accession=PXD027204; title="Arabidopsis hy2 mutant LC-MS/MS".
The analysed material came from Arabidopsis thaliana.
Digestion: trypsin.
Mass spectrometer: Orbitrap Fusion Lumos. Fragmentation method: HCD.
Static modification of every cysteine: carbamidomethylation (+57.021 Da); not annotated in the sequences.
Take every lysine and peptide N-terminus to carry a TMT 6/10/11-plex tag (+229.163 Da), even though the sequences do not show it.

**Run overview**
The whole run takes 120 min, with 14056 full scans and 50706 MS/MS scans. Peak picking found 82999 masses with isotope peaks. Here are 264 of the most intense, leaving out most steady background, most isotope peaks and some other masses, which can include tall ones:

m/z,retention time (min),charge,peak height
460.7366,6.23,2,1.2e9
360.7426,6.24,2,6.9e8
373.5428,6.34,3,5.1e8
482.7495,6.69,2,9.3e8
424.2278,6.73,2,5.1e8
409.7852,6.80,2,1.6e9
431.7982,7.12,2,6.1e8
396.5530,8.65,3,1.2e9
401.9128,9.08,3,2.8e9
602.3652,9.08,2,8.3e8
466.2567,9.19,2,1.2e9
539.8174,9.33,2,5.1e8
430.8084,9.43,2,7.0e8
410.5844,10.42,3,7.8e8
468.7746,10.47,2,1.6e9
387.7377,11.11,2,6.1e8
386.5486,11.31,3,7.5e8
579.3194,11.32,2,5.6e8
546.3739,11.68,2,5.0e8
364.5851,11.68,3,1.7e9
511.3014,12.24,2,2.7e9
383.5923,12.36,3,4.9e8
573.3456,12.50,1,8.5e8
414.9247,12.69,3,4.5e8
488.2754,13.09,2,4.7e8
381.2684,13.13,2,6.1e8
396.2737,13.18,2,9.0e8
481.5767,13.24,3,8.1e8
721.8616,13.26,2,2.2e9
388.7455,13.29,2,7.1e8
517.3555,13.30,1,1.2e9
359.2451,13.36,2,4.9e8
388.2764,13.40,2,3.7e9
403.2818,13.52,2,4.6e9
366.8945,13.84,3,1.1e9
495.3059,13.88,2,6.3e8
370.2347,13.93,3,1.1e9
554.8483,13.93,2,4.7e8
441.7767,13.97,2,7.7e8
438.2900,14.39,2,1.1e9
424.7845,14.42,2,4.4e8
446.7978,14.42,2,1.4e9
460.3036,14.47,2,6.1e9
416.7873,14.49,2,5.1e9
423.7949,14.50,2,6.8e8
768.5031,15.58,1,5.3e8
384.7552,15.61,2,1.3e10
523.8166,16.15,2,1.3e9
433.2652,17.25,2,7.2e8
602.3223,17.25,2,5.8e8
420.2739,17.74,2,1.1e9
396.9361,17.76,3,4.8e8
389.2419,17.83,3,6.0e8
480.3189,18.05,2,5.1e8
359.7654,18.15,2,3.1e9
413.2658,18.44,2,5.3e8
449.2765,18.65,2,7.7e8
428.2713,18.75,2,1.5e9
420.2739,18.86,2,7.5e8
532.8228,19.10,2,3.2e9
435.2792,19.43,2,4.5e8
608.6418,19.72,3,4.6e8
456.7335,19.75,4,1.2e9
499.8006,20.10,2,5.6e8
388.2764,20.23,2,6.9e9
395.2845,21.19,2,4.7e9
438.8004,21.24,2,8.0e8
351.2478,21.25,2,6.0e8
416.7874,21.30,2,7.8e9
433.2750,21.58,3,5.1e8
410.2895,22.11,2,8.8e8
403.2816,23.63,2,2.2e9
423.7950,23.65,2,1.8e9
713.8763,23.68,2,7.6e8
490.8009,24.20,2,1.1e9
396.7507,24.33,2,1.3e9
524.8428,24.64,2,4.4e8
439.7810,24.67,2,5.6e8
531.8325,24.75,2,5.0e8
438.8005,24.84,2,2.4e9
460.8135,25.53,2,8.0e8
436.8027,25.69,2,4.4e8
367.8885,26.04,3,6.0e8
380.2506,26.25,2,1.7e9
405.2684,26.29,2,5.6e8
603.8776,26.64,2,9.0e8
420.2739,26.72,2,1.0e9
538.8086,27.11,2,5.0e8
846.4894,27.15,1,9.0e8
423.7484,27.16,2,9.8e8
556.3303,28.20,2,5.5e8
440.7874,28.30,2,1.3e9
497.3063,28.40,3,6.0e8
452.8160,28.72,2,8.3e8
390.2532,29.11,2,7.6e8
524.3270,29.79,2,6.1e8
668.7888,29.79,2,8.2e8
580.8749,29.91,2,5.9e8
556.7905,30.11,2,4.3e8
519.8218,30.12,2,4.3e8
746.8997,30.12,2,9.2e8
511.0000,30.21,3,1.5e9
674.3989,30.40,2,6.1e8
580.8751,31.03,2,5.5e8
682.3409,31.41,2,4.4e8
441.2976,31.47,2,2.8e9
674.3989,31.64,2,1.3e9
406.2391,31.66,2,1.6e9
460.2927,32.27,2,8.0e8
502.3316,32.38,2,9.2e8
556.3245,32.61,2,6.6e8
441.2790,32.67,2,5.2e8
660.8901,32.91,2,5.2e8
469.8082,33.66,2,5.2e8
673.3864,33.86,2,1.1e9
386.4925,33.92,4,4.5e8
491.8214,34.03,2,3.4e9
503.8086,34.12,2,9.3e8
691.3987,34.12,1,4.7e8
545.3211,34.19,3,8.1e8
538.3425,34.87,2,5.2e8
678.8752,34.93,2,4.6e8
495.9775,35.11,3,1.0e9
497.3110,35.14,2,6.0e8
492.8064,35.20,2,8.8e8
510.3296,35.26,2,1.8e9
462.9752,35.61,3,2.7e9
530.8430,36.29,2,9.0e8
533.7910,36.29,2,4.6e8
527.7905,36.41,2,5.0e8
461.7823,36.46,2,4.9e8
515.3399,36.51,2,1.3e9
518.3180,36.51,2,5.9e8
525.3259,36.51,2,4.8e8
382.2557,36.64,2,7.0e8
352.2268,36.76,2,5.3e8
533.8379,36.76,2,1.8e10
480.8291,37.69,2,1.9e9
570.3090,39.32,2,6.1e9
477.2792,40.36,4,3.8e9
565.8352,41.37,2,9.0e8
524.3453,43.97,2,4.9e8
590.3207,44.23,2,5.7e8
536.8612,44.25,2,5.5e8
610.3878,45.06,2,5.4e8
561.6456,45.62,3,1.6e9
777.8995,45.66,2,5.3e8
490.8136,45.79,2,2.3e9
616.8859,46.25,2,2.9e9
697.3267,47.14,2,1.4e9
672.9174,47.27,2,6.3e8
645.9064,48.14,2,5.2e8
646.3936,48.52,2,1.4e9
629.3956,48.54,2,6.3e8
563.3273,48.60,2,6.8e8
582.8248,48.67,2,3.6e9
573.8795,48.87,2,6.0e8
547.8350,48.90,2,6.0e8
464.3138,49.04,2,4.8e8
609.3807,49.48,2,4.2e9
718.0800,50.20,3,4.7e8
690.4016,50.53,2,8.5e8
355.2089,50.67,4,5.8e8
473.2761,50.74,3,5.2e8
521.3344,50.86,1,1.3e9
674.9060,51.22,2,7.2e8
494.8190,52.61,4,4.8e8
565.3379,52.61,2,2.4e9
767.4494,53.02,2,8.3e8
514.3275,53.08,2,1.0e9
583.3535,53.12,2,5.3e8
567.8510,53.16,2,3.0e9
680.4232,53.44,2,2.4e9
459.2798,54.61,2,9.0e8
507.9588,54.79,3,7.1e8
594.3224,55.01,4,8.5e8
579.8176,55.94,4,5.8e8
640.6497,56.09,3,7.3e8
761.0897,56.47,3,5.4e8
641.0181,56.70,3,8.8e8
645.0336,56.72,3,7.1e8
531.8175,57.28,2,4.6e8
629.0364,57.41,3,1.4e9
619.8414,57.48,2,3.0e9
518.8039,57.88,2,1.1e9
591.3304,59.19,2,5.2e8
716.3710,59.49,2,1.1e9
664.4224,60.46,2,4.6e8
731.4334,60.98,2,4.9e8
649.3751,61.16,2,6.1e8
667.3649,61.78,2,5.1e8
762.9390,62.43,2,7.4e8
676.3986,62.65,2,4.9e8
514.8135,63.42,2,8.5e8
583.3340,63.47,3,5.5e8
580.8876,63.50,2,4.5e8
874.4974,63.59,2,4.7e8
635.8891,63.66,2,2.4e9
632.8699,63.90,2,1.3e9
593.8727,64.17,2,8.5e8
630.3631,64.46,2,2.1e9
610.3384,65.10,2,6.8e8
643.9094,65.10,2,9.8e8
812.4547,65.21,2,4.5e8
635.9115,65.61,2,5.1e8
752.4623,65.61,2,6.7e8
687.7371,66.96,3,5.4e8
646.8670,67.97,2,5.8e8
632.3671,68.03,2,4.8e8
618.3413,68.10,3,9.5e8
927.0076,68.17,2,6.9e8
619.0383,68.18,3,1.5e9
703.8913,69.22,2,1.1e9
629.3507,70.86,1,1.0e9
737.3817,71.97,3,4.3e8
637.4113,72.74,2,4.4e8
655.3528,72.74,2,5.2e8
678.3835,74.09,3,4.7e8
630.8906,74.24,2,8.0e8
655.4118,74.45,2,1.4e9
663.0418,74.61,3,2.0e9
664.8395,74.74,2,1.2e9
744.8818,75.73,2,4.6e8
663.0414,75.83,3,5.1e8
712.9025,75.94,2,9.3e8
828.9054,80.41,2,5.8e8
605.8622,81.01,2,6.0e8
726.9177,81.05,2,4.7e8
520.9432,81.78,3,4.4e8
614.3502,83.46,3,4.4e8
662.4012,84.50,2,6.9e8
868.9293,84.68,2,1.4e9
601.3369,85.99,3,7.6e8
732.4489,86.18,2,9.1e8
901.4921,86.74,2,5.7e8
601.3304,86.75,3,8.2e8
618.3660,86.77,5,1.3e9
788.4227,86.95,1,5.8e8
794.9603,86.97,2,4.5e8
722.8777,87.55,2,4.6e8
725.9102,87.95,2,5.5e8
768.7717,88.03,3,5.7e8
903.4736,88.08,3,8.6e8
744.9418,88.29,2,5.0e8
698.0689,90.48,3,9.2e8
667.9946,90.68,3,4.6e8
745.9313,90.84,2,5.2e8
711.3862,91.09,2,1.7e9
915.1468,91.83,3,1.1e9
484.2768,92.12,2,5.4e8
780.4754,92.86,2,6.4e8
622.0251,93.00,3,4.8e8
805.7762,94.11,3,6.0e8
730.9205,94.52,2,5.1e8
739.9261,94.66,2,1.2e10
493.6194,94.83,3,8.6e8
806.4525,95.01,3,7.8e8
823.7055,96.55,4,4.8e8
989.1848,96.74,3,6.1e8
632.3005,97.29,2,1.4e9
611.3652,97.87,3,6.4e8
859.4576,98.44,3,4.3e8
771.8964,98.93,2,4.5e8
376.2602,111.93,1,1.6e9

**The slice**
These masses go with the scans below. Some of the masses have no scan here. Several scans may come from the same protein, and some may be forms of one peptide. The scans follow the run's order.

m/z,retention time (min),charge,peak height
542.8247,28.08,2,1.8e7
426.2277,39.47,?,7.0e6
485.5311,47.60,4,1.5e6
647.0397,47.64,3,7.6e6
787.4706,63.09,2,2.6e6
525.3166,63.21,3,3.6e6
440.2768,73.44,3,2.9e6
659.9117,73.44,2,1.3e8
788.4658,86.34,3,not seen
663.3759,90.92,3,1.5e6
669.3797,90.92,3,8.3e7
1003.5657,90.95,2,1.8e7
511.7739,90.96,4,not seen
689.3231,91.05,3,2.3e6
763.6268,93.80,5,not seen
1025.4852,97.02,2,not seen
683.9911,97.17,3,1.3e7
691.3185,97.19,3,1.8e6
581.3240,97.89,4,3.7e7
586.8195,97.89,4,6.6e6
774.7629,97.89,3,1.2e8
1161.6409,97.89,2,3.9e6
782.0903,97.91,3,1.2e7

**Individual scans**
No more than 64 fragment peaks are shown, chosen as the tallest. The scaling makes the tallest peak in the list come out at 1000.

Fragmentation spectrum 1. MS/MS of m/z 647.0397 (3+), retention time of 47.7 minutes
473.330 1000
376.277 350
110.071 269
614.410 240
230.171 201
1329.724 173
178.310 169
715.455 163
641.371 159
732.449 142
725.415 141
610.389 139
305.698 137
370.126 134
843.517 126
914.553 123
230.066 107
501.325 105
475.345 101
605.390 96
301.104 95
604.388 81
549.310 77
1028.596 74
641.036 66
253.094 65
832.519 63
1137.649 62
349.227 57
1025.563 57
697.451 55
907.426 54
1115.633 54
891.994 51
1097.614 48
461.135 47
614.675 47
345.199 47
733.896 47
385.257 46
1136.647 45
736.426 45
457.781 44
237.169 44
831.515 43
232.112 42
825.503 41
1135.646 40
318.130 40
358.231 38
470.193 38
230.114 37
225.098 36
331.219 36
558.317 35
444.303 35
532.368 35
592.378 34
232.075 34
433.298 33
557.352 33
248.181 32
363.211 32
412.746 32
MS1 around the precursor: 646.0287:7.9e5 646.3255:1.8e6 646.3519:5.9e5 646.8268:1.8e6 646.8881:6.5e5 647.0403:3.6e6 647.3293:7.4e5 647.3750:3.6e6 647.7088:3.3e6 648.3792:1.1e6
Leading candidate: TLGLTQANSVDHPK (99%)
Fragment assignments:
ion	m/z
y2	473.330
y1	376.277
Imm-H	110.071
b4	614.410
cleaved tag	230.171
b11	1329.724
b5	715.455
parent-NH3^3	641.371
y4	725.415
y3	610.389
y3^2	305.698
b6	843.517
b7	914.553
b3	501.325
b8	1028.596
parent-H2O^3	641.036
int. DH	253.094
y7	1025.563
b5-H2O	697.451
b9	1115.633
b9-H2O	1097.614
b12^2	733.896
y2^2	237.169
b6-H2O	825.503
int. TQ	230.114
int. DH-CO	225.098
b1	331.219
b2	444.303
y3-H2O	592.378
y4^2	363.211
y5^2	412.746

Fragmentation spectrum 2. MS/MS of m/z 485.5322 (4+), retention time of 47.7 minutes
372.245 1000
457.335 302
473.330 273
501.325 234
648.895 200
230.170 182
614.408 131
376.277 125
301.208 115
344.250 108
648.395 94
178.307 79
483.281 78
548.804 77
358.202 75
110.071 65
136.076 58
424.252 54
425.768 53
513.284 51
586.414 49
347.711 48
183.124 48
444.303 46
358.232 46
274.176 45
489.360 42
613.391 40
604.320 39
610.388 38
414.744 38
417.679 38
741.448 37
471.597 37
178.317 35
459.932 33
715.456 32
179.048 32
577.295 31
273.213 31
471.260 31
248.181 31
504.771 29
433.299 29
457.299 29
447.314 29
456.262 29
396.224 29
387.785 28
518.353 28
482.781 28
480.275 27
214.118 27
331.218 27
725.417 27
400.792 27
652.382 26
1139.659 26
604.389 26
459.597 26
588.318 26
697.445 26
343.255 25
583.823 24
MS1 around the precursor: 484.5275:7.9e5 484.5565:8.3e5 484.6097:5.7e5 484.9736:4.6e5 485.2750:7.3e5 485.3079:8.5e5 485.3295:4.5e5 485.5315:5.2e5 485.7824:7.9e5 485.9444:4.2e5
The same neutral mass as scan 1, at another charge and at about the same time. The peaks in common include scan 1's b2, b3, b4, b5, y1, y2, y3 and y4.
Leading candidate: TLGLTQANSVDHPK (99%)
Fragment assignments:
ion	m/z
y2	473.330
b3	501.325
cleaved tag	230.170
b4	614.408
y1	376.277
y8^2	548.804
Imm-H	110.071
y7^2	513.284
a4	586.414
b2	444.303
y9-NH3^2	604.320
y3	610.388
b5	715.456
y7-NH3^2	504.771
y6^2	456.262
b1	331.218
y4	725.417
b5-H2O	697.445

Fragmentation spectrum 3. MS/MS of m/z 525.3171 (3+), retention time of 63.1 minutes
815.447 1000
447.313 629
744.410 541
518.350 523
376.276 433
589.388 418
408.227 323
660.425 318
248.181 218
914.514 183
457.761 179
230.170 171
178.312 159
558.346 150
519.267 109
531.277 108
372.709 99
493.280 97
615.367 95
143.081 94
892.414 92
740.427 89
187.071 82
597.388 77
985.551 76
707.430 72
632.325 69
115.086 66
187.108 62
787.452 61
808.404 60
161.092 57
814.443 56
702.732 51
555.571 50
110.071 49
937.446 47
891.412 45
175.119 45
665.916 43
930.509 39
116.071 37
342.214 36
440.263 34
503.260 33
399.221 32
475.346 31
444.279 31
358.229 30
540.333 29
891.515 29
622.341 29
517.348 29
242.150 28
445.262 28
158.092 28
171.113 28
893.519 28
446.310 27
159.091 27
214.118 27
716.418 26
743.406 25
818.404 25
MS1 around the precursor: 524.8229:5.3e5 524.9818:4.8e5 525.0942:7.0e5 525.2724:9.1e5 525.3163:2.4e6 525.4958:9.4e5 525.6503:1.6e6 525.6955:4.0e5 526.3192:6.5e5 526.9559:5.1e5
Leading candidate: QSLGEAVAAAAK (99%)
Fragment assignments:
ion	m/z
b6	815.447
y2	447.313
b5	744.410
y3	518.350
y1	376.276
y4	589.388
y5	660.425
b7	914.514
cleaved tag	230.170
b3	558.346
b4	615.367
int. AA	143.081
int. GE	187.071
b8	985.551
int. AA-CO	115.086
a6	787.452
b1	358.229
b3-H2O	540.333
int. AVA	242.150
b2	445.262
int. LG	171.113
int. AAA	214.118
a5	716.418

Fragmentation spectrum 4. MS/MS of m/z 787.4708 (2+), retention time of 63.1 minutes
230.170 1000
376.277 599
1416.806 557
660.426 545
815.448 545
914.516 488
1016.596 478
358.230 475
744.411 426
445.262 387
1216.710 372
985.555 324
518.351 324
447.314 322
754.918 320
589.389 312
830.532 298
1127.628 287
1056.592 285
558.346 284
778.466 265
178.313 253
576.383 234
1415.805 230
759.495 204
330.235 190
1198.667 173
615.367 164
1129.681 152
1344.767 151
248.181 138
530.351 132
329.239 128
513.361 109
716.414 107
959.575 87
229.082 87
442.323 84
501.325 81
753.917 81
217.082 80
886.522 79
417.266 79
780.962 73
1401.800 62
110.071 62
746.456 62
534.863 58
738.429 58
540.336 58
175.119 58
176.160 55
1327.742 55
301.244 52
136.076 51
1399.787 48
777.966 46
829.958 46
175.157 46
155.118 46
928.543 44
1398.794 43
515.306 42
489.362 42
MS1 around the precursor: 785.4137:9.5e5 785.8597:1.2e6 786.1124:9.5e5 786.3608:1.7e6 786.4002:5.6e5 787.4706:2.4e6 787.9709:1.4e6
The same neutral mass as scan 3, at another charge and at about the same time. Recurring here: that scan's b6, b7, b8, y1, y2, y3, y4 and y5.
Leading candidate: QSLGEAVAAAAK (99%)
Fragment assignments:
ion	m/z
cleaved tag	230.170
y1	376.277
y5	660.426
b6	815.448
b7	914.516
y9	1016.596
b1	358.230
b5	744.411
b2	445.262
y11	1216.710
b8	985.555
y3	518.351
y2	447.314
y4	589.389
y7	830.532
b10	1127.628
b9	1056.592
b3	558.346
parent-H2O^2	778.466
y6	759.495
a1	330.235
b11	1198.667
b4	615.367
y10	1129.681
a3	530.351
a5	716.414
y8	959.575
y3-NH3	501.325
a7	886.522
a2	417.266
b3-H2O	540.336

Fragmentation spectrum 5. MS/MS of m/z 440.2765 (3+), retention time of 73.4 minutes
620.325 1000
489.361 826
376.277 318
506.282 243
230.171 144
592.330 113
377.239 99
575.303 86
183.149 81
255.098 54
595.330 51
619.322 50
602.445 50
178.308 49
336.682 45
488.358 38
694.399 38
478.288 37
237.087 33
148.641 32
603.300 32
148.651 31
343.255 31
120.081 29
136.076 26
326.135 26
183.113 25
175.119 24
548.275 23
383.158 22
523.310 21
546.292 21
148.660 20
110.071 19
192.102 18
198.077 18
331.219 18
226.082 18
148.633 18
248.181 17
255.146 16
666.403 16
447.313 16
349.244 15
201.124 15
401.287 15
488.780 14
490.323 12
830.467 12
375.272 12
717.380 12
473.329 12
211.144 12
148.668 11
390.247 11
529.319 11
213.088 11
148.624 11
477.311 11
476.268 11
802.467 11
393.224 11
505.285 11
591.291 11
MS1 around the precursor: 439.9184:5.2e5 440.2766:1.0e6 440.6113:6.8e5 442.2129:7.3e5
Leading candidate: FENPILK (98%)
Fragment assignments:
ion	m/z
b3	620.325
y2	489.361
y1	376.277
b2	506.282
cleaved tag	230.171
a3	592.330
b1	377.239
int. PI-CO	183.149
y3	602.445
a2	478.288
b3-NH3	603.300
Imm-F	120.081
a1	349.244
b5	830.467
b4	717.380
int. PI	211.144
a5	802.467

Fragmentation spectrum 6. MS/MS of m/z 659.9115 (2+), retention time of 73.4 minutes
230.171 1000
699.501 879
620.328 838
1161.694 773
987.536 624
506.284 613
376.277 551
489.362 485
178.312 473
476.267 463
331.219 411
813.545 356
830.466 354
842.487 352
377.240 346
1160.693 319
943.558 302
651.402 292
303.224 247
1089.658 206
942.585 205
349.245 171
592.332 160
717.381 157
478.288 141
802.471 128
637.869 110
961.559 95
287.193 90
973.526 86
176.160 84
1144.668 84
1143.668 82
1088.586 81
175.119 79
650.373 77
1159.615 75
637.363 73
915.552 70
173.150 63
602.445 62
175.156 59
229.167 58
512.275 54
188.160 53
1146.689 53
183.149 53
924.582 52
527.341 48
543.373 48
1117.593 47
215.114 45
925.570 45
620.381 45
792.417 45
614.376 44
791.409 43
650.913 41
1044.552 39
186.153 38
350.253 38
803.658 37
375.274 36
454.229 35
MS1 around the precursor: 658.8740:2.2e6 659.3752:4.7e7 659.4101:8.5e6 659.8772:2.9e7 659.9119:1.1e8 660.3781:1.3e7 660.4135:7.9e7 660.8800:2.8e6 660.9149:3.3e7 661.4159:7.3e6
The same neutral mass as scan 5, in a different charge state and at about the same time. Shared peaks include scan 5's b1, b2, b3, b4, b5, y1, y2 and y3.
Leading candidate: FENPILK (99%)
Fragment assignments:
ion	m/z
cleaved tag	230.171
y4	699.501
b3	620.328
b2	506.284
y1	376.277
y2	489.362
y5	813.545
b5	830.466
b1	377.240
b6	943.558
parent-NH3^2	651.402
y6	942.585
a1	349.245
a3	592.332
b4	717.381
a2	478.288
a5	802.471
a6	915.552
y3	602.445
y6-H2O	924.582
parent-H2O^2	650.913
y4^2	350.253
int. ENPI	454.229
Likely co-fragmented peptide: TPVSLDMLGR [z=2] - y1 175.119, y4 476.267, b3 527.341, b4 614.376, y7 791.409, b6 842.487, b7 973.526, y9 987.536

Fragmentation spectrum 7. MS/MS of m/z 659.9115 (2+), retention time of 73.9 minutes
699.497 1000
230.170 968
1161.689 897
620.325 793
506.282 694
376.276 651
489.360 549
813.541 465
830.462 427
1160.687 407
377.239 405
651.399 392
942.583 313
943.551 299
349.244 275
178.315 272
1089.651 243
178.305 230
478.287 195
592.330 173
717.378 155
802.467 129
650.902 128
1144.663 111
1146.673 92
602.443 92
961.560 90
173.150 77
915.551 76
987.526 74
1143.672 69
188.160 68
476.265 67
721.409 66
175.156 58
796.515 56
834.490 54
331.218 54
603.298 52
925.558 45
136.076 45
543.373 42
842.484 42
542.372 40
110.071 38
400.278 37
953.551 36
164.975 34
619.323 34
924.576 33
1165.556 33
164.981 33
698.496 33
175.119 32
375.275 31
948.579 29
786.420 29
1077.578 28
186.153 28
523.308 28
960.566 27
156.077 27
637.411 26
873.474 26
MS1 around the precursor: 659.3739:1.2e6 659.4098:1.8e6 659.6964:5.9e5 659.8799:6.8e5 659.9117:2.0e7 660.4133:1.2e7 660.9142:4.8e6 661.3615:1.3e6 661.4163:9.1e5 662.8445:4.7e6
The same precursor as scan 6. The peaks in common include that scan's b5, b6, y1, y2, y3, y4, y5 and y6.
Leading candidate: FENPILK (99%)
Fragment assignments:
ion	m/z
y4	699.497
cleaved tag	230.170
b3	620.325
b2	506.282
y1	376.276
y2	489.360
y5	813.541
b5	830.462
b1	377.239
parent-NH3^2	651.399
y6	942.583
b6	943.551
a1	349.244
a2	478.287
a3	592.330
b4	717.378
a5	802.467
parent-H2O^2	650.902
y3	602.443
a6	915.551
y5-NH3	796.515
b3-NH3	603.298
y6-NH3	925.558
y6-H2O	924.576

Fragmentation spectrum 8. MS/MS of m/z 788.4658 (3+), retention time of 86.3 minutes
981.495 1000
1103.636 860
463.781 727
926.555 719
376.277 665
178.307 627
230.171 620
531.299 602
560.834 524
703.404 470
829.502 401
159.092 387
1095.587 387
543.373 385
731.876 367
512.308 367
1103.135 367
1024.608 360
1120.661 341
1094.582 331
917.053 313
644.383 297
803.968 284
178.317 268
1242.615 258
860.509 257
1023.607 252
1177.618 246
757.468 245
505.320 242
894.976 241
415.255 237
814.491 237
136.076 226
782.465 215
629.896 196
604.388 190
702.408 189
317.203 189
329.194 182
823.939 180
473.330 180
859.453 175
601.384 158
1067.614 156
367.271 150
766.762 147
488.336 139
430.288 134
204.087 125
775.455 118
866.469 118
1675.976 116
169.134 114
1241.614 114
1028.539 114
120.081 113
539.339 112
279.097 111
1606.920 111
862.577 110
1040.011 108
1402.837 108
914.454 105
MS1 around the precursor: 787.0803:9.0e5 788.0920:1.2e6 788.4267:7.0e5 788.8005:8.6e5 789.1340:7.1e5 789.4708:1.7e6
Leading candidate: SVDIIGFGSGPELEKK (99%)
Fragment assignments:
ion	m/z
y1	376.277
cleaved tag	230.171
b3	531.299
y13^2	917.053
b4	644.383
y11^2	803.968
y12^2	860.509
b5	757.468
b6	814.491
parent-H2O^3	782.465
y7^2	629.896
b1	317.203
y6^2	601.384
y2^2	367.271
y4^2	488.336
y10^2	775.455
Imm-F	120.081
y11	1606.920
y3	862.577
y9	1402.837

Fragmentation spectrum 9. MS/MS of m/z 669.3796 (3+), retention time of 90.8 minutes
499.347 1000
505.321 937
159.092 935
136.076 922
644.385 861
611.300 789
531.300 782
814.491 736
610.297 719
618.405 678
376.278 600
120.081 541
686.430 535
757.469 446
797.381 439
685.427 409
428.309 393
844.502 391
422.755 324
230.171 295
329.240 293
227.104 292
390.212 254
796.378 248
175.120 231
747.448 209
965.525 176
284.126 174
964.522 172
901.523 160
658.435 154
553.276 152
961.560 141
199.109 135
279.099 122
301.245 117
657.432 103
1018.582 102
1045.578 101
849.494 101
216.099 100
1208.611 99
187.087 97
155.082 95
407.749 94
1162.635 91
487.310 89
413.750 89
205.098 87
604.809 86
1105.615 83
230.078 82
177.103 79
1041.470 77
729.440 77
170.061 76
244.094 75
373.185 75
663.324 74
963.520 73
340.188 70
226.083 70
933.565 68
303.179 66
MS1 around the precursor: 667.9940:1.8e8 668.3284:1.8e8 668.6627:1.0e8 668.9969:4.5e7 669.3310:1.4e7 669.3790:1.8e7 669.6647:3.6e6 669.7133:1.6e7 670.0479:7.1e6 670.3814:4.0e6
Against scan 8, the neutral mass is about 357.26 Da lighter. The peaks in common include that scan's b3, b4, b5, b6 and y1. Moved by the same mass, divided by the ion's charge: that scan's y3 to 505.321 (y2 here), y6^2 to 422.755 (y5^2 here), y9 to 1045.578 (y8 here).
Leading candidate: SVDIIGFGSGPELEK (99%)
Fragment assignments:
ion	m/z
y2	505.321
b4	644.385
b3	531.300
b6	814.491
y3	618.405
y1	376.278
Imm-F	120.081
b5	757.469
y5	844.502
y5^2	422.755
cleaved tag	230.171
int. PE	227.104
y4	747.448
int. GPE	284.126
y6	901.523
b7	961.560
int. PE-CO	199.109
b8	1018.582
y8	1045.578
int. GP	155.082
b10	1162.635
y2-H2O	487.310
y5-H2O^2	413.750
int. GF	205.098
b9	1105.615
int. GF-CO	177.103
y4-H2O	729.440
int. PEL	340.188
a7	933.565
Likely co-fragmented peptide: VVAWYDNEWGYSQR [z=3] - y1 175.120, y2 303.179, y3 390.212, b2 428.309, b3 499.347, y4 553.276, y5 610.297, b4 685.427, y6 796.378, b6 963.520

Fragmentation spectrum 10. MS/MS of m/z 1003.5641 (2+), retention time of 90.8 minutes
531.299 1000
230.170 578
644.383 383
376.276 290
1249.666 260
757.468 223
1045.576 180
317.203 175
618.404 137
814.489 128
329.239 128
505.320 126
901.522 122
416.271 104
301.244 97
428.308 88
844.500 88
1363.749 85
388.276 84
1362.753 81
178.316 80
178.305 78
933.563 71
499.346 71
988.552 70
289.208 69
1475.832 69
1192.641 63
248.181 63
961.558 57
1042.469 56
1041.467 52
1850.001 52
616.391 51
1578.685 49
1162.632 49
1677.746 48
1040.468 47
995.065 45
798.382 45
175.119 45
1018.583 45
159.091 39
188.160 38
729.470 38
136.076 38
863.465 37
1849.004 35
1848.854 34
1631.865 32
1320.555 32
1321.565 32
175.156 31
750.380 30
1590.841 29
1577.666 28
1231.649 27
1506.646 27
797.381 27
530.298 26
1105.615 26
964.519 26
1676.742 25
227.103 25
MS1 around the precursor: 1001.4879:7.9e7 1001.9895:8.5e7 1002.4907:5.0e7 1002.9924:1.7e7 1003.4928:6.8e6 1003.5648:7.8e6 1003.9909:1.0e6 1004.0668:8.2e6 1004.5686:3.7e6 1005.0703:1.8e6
Same neutral mass as scan 9, at another charge and at about the same time. Recurring here: scan 9's b9, b10, y1, y2, y3, y5, y6 and y8.
Leading candidate: SVDIIGFGSGPELEK (99%)
Fragment assignments:
ion	m/z
b3	531.299
cleaved tag	230.170
b4	644.383
y1	376.276
y10	1249.666
b5	757.468
y8	1045.576
b1	317.203
y3	618.404
b6	814.489
y2	505.320
y6	901.522
b2	416.271
y5	844.500
y11 M+1	1363.749
a2	388.276
y11	1362.753
a7	933.563
y7	988.552
a1	289.208
y12	1475.832
y9	1192.641
b7	961.558
a4	616.391
b10	1162.632
b8	1018.583
a5	729.470
y10-H2O	1231.649
b9	1105.615
int. PE	227.103

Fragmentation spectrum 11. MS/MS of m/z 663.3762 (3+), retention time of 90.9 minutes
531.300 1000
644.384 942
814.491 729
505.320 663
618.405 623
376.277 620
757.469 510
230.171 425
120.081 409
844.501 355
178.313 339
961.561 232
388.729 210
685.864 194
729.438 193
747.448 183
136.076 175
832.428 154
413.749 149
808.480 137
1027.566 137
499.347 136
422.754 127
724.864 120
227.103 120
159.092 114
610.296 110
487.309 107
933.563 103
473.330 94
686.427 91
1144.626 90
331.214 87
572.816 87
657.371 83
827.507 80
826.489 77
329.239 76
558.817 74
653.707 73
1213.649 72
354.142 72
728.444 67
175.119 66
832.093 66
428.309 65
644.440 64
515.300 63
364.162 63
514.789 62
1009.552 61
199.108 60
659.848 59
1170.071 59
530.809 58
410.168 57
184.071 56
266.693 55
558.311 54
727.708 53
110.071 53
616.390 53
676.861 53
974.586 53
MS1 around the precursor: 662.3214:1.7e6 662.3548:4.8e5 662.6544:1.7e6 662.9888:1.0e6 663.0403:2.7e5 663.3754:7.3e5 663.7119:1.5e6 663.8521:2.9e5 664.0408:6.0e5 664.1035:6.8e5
Relative to scan 10, the neutral mass is about 18.01 Da lighter. Recurring here: that scan's b4, b5, b6, b7, y1, y2, y3 and y5. Moved by the same mass: scan 10's b10 to 1144.626, y8 to 1027.566.
Leading candidate: SVDIIGFGS(-18.01)GPELEK (85%)
Fragment assignments:
ion	m/z
b3	531.300
b4	644.384
b6	814.491
y2	505.320
y3	618.405
y1	376.277
b5	757.469
cleaved tag	230.171
Imm-F	120.081
y5	844.501
b7	961.561
y4-H2O	729.438
y4	747.448
y5-H2O^2	413.749
y8	1027.566
y5^2	422.754
int. PE	227.103
y2-H2O	487.309
a7	933.563
b10	1144.626
parent-H2O^3	657.371
y5-H2O	826.489
y10-H2O	1213.649
y8-H2O	1009.552
int. PE-CO	199.108
int. GS(-18.01)G	184.071
a4	616.390

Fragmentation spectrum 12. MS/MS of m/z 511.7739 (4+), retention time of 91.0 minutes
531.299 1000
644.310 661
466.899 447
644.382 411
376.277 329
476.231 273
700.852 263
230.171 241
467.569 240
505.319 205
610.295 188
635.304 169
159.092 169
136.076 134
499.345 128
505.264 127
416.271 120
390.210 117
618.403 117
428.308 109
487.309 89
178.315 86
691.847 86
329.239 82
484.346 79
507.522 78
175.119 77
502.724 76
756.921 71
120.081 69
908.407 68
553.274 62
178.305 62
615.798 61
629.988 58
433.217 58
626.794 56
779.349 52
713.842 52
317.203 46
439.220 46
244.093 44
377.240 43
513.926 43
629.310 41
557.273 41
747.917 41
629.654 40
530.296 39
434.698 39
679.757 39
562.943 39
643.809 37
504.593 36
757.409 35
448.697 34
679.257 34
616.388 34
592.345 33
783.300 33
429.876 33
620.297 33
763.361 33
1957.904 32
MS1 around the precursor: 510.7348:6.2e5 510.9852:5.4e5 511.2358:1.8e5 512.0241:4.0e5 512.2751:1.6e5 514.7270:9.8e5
Against scan 9, this peptide measures about 37.95 Da heavier. Shared peaks include scan 9's b3, b4, y1, y2 and y3.
Leading candidate: SVDIIGFGSGPELEK with a calcium ion in place of two protons (+37.947 Da); the site is not settled (90%)
Fragment assignments:
ion	m/z
b3	531.299
y10^2	644.310
b4	644.382
y1	376.277
y11^2	700.852
cleaved tag	230.171
y2	505.319
y10-H2O^2	635.304
b2	416.271
y3	618.403
y2-H2O	487.309
y11-H2O^2	691.847
parent-NH3^4	507.522
Imm-F	120.081
y9^2	615.798
y5-NH3^2	433.217
b1	317.203
a4	616.388

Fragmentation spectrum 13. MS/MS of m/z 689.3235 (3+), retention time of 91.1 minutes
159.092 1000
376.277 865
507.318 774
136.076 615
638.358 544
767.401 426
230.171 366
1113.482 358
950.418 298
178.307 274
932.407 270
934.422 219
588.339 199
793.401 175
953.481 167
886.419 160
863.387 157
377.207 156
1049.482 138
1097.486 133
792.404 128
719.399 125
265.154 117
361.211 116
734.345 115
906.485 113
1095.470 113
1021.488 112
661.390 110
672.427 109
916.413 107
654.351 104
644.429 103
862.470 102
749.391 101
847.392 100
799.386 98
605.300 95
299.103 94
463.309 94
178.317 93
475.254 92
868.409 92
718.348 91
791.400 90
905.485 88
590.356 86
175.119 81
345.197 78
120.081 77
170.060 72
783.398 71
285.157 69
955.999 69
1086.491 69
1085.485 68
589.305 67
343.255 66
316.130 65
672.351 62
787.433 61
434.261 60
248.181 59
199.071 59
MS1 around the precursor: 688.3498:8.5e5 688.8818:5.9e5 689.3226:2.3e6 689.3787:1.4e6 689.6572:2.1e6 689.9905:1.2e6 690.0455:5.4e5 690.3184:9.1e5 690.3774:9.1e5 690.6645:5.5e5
Leading candidate: M(+15.99)PMEESYWEMMK (70%); else MPM(+15.99)EESYWEMMK (30%)
The peaks do not settle the modification site.
Fragment assignments (best match):
ion	m/z
Imm-W	159.092
y1	376.277
y2	507.318
Imm-Y	136.076
y3	638.358
y4	767.401
cleaved tag	230.171
b7	1113.482
b6	950.418
b6-H2O	932.407
y5	953.481
b6-CH4SO	886.419
b5	863.387
b1	377.207
b7-CH4SO	1049.482
b4	734.345
b7-H2O	1095.470
y4-H2O	749.391
b5-CH4SO	799.386
b3	605.300
a7 M+1	1086.491
a7	1085.485
int. WE	316.130

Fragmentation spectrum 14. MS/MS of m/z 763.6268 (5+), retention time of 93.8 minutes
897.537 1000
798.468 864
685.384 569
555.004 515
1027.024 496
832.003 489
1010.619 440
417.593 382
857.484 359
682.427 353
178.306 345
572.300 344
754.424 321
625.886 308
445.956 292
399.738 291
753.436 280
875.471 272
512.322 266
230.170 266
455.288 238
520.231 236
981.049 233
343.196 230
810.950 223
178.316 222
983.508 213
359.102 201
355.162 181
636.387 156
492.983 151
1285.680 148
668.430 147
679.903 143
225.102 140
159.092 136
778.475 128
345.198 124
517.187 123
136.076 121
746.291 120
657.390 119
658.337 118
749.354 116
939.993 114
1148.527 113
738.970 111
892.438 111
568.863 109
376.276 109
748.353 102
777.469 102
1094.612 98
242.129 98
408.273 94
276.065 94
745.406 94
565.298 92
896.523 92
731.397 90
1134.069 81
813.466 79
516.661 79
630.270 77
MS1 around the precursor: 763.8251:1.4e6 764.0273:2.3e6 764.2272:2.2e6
Leading candidate: KLDAHLGGLLADVSSEEDFSGKPGQSTVLR (99%)
Fragment assignments:
ion	m/z
b12^3	555.004
y17^2	1027.024
b12^2	832.003
b8^3	417.593
y8	857.484
b9^2	682.427
b8^2	625.886
y12^2	753.436
y14^2	875.471
b5^2	512.322
cleaved tag	230.170
b9^3	455.288
y13^2	810.950
y16^2	983.508
y10^2	636.387
b10^3	492.983
y11^2	679.903
y15^2	939.993
b10^2	738.970
b6^2	568.863
b3^2	408.273
y19^2	1134.069
b11^3	516.661

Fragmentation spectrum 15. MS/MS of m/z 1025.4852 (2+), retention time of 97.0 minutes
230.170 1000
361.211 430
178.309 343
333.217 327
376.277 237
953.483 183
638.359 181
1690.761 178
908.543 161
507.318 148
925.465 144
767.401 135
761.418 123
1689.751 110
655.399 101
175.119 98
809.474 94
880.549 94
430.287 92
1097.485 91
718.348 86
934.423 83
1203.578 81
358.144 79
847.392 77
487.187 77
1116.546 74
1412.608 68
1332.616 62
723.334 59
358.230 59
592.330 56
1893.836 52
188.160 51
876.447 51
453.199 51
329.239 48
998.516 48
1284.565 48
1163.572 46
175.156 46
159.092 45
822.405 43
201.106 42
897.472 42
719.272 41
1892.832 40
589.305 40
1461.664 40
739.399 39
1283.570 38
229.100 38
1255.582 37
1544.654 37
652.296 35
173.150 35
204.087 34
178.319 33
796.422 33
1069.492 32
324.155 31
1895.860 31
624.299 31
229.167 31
Leading candidate: MPMEESYWEMMK (99%)
Fragment assignments:
ion	m/z
cleaved tag	230.170
b1	361.211
a1	333.217
y1	376.277
y5	953.483
y3	638.359
y11 M+1	1690.761
y2	507.318
y4	767.401
y11	1689.751
b7	1097.485
b4	718.348
b6	934.423
y7	1203.578
int. PME	358.144
b5	847.392
int. PMEE	487.187
y6	1116.546
b9	1412.608
y8	1332.616
b8 M+1	1284.565
Imm-W	159.092
b3	589.305
y9	1461.664
b8	1283.570
a7	1069.492

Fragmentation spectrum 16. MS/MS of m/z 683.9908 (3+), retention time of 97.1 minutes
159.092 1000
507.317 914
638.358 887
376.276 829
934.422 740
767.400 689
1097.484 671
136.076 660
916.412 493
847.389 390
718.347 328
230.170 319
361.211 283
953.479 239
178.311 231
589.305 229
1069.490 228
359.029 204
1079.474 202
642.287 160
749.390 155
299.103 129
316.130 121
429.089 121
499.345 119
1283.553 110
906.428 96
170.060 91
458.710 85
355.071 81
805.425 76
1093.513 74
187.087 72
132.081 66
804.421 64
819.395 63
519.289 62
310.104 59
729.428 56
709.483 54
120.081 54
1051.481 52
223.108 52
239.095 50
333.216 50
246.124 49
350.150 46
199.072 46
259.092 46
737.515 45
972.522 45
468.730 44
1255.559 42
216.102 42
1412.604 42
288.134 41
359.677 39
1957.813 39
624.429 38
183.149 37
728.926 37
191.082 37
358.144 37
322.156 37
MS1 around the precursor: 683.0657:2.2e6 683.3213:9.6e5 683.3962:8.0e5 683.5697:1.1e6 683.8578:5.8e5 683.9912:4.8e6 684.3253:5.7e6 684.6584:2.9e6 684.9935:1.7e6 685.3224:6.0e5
Same neutral mass as scan 15, in a different charge state and at about the same time. Shared peaks include scan 15's b6, b7, b9, y1, y2, y3, y4 and y5.
Leading candidate: MPMEESYWEMMK (99%)
Fragment assignments:
ion	m/z
Imm-W	159.092
y2	507.317
y3	638.358
y1	376.276
b6	934.422
y4	767.400
b7	1097.484
Imm-Y	136.076
b6-H2O	916.412
b5	847.389
b4	718.347
cleaved tag	230.170
b1	361.211
y5	953.479
b3	589.305
a7	1069.490
b7-H2O	1079.474
y4-H2O	749.390
int. WE	316.130
a6	906.428
a5	819.395
a1	333.216
int. YW	350.150
int. EE	259.092
y5-NH3^2	468.730
b9	1412.604
int. WE-CO	288.134
int. PME	358.144
int. YW-CO	322.156

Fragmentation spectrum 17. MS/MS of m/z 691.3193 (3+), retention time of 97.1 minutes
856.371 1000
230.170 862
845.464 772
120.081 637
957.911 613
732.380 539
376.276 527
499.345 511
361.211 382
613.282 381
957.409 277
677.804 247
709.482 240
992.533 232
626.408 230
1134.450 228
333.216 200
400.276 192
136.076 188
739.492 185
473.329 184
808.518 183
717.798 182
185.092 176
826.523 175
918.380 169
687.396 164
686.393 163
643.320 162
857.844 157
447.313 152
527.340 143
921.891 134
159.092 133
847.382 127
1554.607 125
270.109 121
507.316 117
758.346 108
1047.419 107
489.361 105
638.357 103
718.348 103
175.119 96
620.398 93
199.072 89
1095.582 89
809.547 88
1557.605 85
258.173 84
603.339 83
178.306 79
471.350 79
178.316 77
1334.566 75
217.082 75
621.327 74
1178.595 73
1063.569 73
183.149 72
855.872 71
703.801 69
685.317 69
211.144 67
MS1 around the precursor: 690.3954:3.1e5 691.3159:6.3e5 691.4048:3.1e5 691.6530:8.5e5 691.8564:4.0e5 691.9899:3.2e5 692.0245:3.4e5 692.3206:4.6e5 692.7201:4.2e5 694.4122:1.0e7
Compared with scan 15, the neutral mass is about 21.98 Da heavier. Shared peaks include scan 15's b1, b4, b5, y1, y2 and y3.
Leading candidate: MPMEESYWEMMK, carrying a sodium ion in place of a proton (+21.982 Da) at an undetermined site (90%)
Fragment assignments:
ion	m/z
y11^2	856.371
cleaved tag	230.170
y1	376.276
b1	361.211
y7^2	613.282
y8^2	677.804
a1	333.216
Imm-Y	136.076
Imm-W	159.092
b5	847.382
y2	507.316
y3	638.357
b4	718.348
y3-NH3	621.327
parent-H2O^3	685.317

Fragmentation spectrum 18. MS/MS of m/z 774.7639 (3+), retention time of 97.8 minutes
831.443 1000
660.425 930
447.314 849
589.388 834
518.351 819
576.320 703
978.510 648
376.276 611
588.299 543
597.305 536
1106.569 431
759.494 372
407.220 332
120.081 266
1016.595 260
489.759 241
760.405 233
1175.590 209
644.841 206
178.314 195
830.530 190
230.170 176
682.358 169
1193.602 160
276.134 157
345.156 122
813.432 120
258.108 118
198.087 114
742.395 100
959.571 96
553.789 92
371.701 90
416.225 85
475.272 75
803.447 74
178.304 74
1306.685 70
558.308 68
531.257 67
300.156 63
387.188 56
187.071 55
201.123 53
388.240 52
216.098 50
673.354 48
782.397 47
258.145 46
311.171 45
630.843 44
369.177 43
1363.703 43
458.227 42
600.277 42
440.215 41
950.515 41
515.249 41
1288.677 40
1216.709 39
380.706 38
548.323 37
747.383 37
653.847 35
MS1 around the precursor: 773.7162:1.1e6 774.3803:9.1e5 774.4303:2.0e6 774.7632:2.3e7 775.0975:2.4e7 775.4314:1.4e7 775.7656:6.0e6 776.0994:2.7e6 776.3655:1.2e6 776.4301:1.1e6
Relative to scan 3, this peptide measures about 748.34 Da heavier. The peaks in common include that scan's y1, y2, y3, y4 and y5. Shifted by that mass: scan 3's b1 to 1106.569 (b9 here), b2 to 1193.602 (b10 here), b3 to 1306.685 (b11 here), b4 to 1363.703 (b12 here).
Leading candidate: SASTPSAFQSLGEAVAAAAK (99%)
Fragment assignments:
ion	m/z
b7	831.443
y5	660.425
y2	447.314
y4	589.388
y3	518.351
b4	576.320
b8	978.510
y1	376.276
b9	1106.569
y6	759.494
Imm-F	120.081
y9	1016.595
b6	760.405
b10-H2O	1175.590
y7	830.530
cleaved tag	230.170
b10	1193.602
int. FQ	276.134
b7-H2O	813.432
int. GEA	258.108
int. QS-H2O	198.087
b6-H2O	742.395
y8	959.571
b3	475.272
a7	803.447
b11	1306.685
b4-H2O	558.308
int. PSAFQ	531.257
int. LGE	300.156
int. SLGE	387.188
int. GE	187.071
int. SL	201.123
b2	388.240
int. QS	216.098
int. SLG	258.145
b12	1363.703
a8	950.515
b11-H2O	1288.677
y11	1216.709
a4	548.323

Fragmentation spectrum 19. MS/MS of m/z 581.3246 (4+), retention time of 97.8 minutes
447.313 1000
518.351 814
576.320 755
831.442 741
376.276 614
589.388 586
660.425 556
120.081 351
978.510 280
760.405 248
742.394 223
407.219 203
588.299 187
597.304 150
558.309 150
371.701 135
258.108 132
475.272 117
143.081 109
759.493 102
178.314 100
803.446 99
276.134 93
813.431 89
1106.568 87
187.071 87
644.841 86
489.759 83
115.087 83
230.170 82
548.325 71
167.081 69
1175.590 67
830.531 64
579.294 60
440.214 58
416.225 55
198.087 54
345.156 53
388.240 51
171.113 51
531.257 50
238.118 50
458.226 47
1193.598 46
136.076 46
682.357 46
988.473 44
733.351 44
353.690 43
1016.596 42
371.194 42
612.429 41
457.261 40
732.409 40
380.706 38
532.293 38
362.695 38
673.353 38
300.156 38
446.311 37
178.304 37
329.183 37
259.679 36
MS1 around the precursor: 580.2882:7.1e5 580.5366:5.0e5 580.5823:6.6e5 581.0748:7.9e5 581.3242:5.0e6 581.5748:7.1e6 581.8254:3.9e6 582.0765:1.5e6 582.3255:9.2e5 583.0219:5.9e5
The same neutral mass as scan 18, at another charge and at about the same time. The peaks in common include scan 18's y1, y2, y3, y4, y5, y6, y7 and y9.
Leading candidate: SASTPSAFQSLGEAVAAAAK (99%)
Fragment assignments:
ion	m/z
y2	447.313
y3	518.351
b4	576.320
b7	831.442
y1	376.276
y4	589.388
y5	660.425
Imm-F	120.081
b8	978.510
b6	760.405
b6-H2O	742.394
b4-H2O	558.309
int. GEA	258.108
b3	475.272
int. AA	143.081
y6	759.493
a7	803.446
int. FQ	276.134
b7-H2O	813.431
b9	1106.568
int. GE	187.071
int. AA-CO	115.087
cleaved tag	230.170
a4	548.325
b10-H2O	1175.590
y7	830.531
b2	388.240
int. LG	171.113
int. PSAFQ	531.257
b10	1193.598
y9	1016.596
int. LGEA	371.194
b3-H2O	457.261
a6	732.409
int. LGE	300.156
int. QSL	329.183
y3^2	259.679

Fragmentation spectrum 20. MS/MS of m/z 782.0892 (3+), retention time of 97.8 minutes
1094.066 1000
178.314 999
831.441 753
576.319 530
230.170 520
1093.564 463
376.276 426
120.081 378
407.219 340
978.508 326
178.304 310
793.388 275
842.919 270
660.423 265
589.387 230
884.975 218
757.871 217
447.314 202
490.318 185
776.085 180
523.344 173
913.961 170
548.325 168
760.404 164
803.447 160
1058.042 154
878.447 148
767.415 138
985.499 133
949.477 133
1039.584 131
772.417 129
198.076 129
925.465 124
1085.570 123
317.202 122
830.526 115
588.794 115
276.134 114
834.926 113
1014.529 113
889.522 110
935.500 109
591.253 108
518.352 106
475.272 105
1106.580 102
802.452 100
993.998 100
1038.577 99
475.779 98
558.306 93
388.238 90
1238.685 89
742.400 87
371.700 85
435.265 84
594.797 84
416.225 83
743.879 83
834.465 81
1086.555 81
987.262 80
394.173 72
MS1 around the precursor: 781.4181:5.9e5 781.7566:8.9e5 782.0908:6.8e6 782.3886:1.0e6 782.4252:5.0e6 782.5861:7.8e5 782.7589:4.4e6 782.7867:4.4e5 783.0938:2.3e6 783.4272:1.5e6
Against scan 18, the neutral mass is about 21.98 Da heavier. Recurring here: scan 18's b7, b8, y1, y2, y3, y4, y5 and y7. Shifted by that mass: scan 18's y9 to 1038.577, y11 to 1238.685.
Leading candidate: SASTPSAFQSLGEAVAAAAK plus a sodium ion in place of a proton (+21.982 Da), site not determined (90%)
Fragment assignments:
ion	m/z
b7	831.441
b4	576.319
cleaved tag	230.170
y1	376.276
Imm-F	120.081
b8	978.508
y5	660.423
y4	589.387
y16^2	884.975
y2	447.314
parent-H2O^3	776.085
a4	548.325
b6	760.404
a7	803.447
b1	317.202
y7	830.526
y19^2	1014.529
y17^2	935.500
y3	518.352
b3	475.272
y9	1038.577
b4-H2O	558.306
b2	388.238
y11	1238.685
b6-H2O	742.400

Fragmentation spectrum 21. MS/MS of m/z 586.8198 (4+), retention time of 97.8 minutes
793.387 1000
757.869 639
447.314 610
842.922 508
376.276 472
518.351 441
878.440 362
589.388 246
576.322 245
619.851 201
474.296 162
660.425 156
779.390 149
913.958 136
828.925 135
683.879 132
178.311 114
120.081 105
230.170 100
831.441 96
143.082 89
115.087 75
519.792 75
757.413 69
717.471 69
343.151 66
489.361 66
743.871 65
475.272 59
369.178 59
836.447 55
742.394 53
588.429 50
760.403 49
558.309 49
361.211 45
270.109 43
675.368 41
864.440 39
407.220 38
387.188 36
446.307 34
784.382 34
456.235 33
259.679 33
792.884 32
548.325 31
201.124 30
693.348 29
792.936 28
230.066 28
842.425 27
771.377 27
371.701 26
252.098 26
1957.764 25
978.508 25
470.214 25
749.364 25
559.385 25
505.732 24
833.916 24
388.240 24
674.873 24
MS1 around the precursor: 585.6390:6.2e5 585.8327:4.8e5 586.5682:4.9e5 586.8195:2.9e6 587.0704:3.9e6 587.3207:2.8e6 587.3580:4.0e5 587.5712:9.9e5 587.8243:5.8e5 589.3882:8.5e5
The same neutral mass as scan 20, at another charge and at about the same time. Recurring here: scan 20's b6, b7, b8, y1, y2, y3, y4 and y5.
Leading candidate: SASTPSAFQSLGEAVAAAAK with a sodium ion in place of a proton (+21.982 Da); the site is not settled (90%)
Fragment assignments:
ion	m/z
y2	447.314
y1	376.276
y3	518.351
y4	589.388
b4	576.322
y11^2	619.851
y5	660.425
y12^2	683.879
Imm-F	120.081
cleaved tag	230.170
b7	831.441
int. AA	143.082
int. AA-CO	115.087
y9^2	519.792
y13^2	757.413
b3	475.272
y15^2	836.447
b6-H2O	742.394
b6	760.403
b4-H2O	558.309
y12-NH3^2	675.368
y3^2	259.679
a4	548.325
int. SL	201.124
y14^2	792.936
b8	978.508
b2	388.240
y12-H2O^2	674.873

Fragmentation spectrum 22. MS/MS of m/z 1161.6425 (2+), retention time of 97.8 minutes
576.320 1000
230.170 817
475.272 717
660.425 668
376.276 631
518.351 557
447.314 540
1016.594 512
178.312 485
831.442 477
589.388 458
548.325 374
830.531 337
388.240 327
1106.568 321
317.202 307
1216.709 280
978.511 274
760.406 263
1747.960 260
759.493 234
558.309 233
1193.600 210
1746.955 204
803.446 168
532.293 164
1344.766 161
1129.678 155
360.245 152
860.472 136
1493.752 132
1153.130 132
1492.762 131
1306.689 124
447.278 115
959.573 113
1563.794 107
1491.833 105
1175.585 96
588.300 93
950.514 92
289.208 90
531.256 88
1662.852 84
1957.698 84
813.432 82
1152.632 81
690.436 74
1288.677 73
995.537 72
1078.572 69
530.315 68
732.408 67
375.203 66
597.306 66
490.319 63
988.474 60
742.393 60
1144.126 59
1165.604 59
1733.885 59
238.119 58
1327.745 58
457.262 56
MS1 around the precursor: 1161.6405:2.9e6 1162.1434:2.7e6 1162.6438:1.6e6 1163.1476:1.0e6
Same neutral mass as scan 18, in a different charge state and at about the same time. Recurring here: scan 18's y3, y4, y5, y6, y7, y8, y9 and y11.
Leading candidate: SASTPSAFQSLGEAVAAAAK (99%)
Fragment assignments:
ion	m/z
b4	576.320
cleaved tag	230.170
b3	475.272
y5	660.425
y1	376.276
y3	518.351
y2	447.314
y9	1016.594
b7	831.442
y4	589.388
a4	548.325
y7	830.531
b2	388.240
b9	1106.568
b1	317.202
y11	1216.709
b8	978.511
b6	760.406
y16 M+1	1747.960
y6	759.493
b4-H2O	558.309
b10	1193.600
y16	1746.955
a7	803.446
y12	1344.766
y10	1129.678
a2	360.245
parent-NH3^2	1153.130
b13	1492.762
b11	1306.689
a3	447.278
y8	959.573
b14	1563.794
y13	1491.833
b10-H2O	1175.585
a8	950.514
a1	289.208
int. PSAFQ	531.256
b15	1662.852
b7-H2O	813.432
parent-H2O^2	1152.632
b11-H2O	1288.677
a9	1078.572
a6	732.408
b6-H2O	742.393
a10	1165.604
b16	1733.885
y12-NH3	1327.745
b3-H2O	457.262

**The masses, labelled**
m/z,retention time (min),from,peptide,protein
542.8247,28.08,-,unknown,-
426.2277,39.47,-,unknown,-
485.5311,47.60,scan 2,TLGLTQANSVDHPK,LAP2 (or a close relative)
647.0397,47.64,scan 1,TLGLTQANSVDHPK,LAP2 (or a close relative)
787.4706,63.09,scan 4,QSLGEAVAAAAK,LAP2 (or a close relative)
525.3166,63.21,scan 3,QSLGEAVAAAAK,LAP2 (or a close relative)
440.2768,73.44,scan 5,FENPILK,LAP2 (or a close relative)
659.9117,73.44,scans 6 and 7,FENPILK,LAP2 (or a close relative)
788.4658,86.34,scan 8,SVDIIGFGSGPELEKK,LAP2
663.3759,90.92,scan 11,SVDIIGFGS(-18.01)GPELEK,LAP2
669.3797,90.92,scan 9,SVDIIGFGSGPELEK,LAP2
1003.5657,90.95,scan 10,SVDIIGFGSGPELEK,LAP2
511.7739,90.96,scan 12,"SVDIIGFGSGPELEK and a calcium ion in place of two protons (+37.947 Da), position not fixed by the fragments",LAP2
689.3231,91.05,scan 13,M(+15.99)PMEESYWEMMK (site uncertain),LAP2 (or a close relative)
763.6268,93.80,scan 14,KLDAHLGGLLADVSSEEDFSGKPGQSTVLR,LAP2
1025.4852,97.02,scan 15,MPMEESYWEMMK,LAP2 (or a close relative)
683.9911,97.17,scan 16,MPMEESYWEMMK,LAP2 (or a close relative)
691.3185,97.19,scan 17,MPMEESYWEMMK + a sodium ion in place of a proton (+21.982 Da) (site open),LAP2 (or a close relative)
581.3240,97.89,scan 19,SASTPSAFQSLGEAVAAAAK,LAP2 (or a close relative)
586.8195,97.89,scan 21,"SASTPSAFQSLGEAVAAAAK and a sodium ion in place of a proton (+21.982 Da), position not fixed by the fragments",LAP2 (or a close relative)
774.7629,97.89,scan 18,SASTPSAFQSLGEAVAAAAK,LAP2 (or a close relative)
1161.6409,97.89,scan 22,SASTPSAFQSLGEAVAAAAK,LAP2 (or a close relative)
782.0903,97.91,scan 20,SASTPSAFQSLGEAVAAAAK with a sodium ion in place of a proton (+21.982 Da) (unlocalised),LAP2 (or a close relative)

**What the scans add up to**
- Scans 1, 2, 3, 4, 5, 6, 7, 8, 9, 10, 11, 12, 13, 14, 15, 16, 17, 18, 19, 20, 21 and 22: 8 peptides of Leucine aminopeptidase 2, chloroplastic (LAP2, Q944P7). These scans cover residues 65-78, 113-149, 166-185, 239-254 and 504-515 of its 583 residues. 5 of the peptides could also come from a close relative.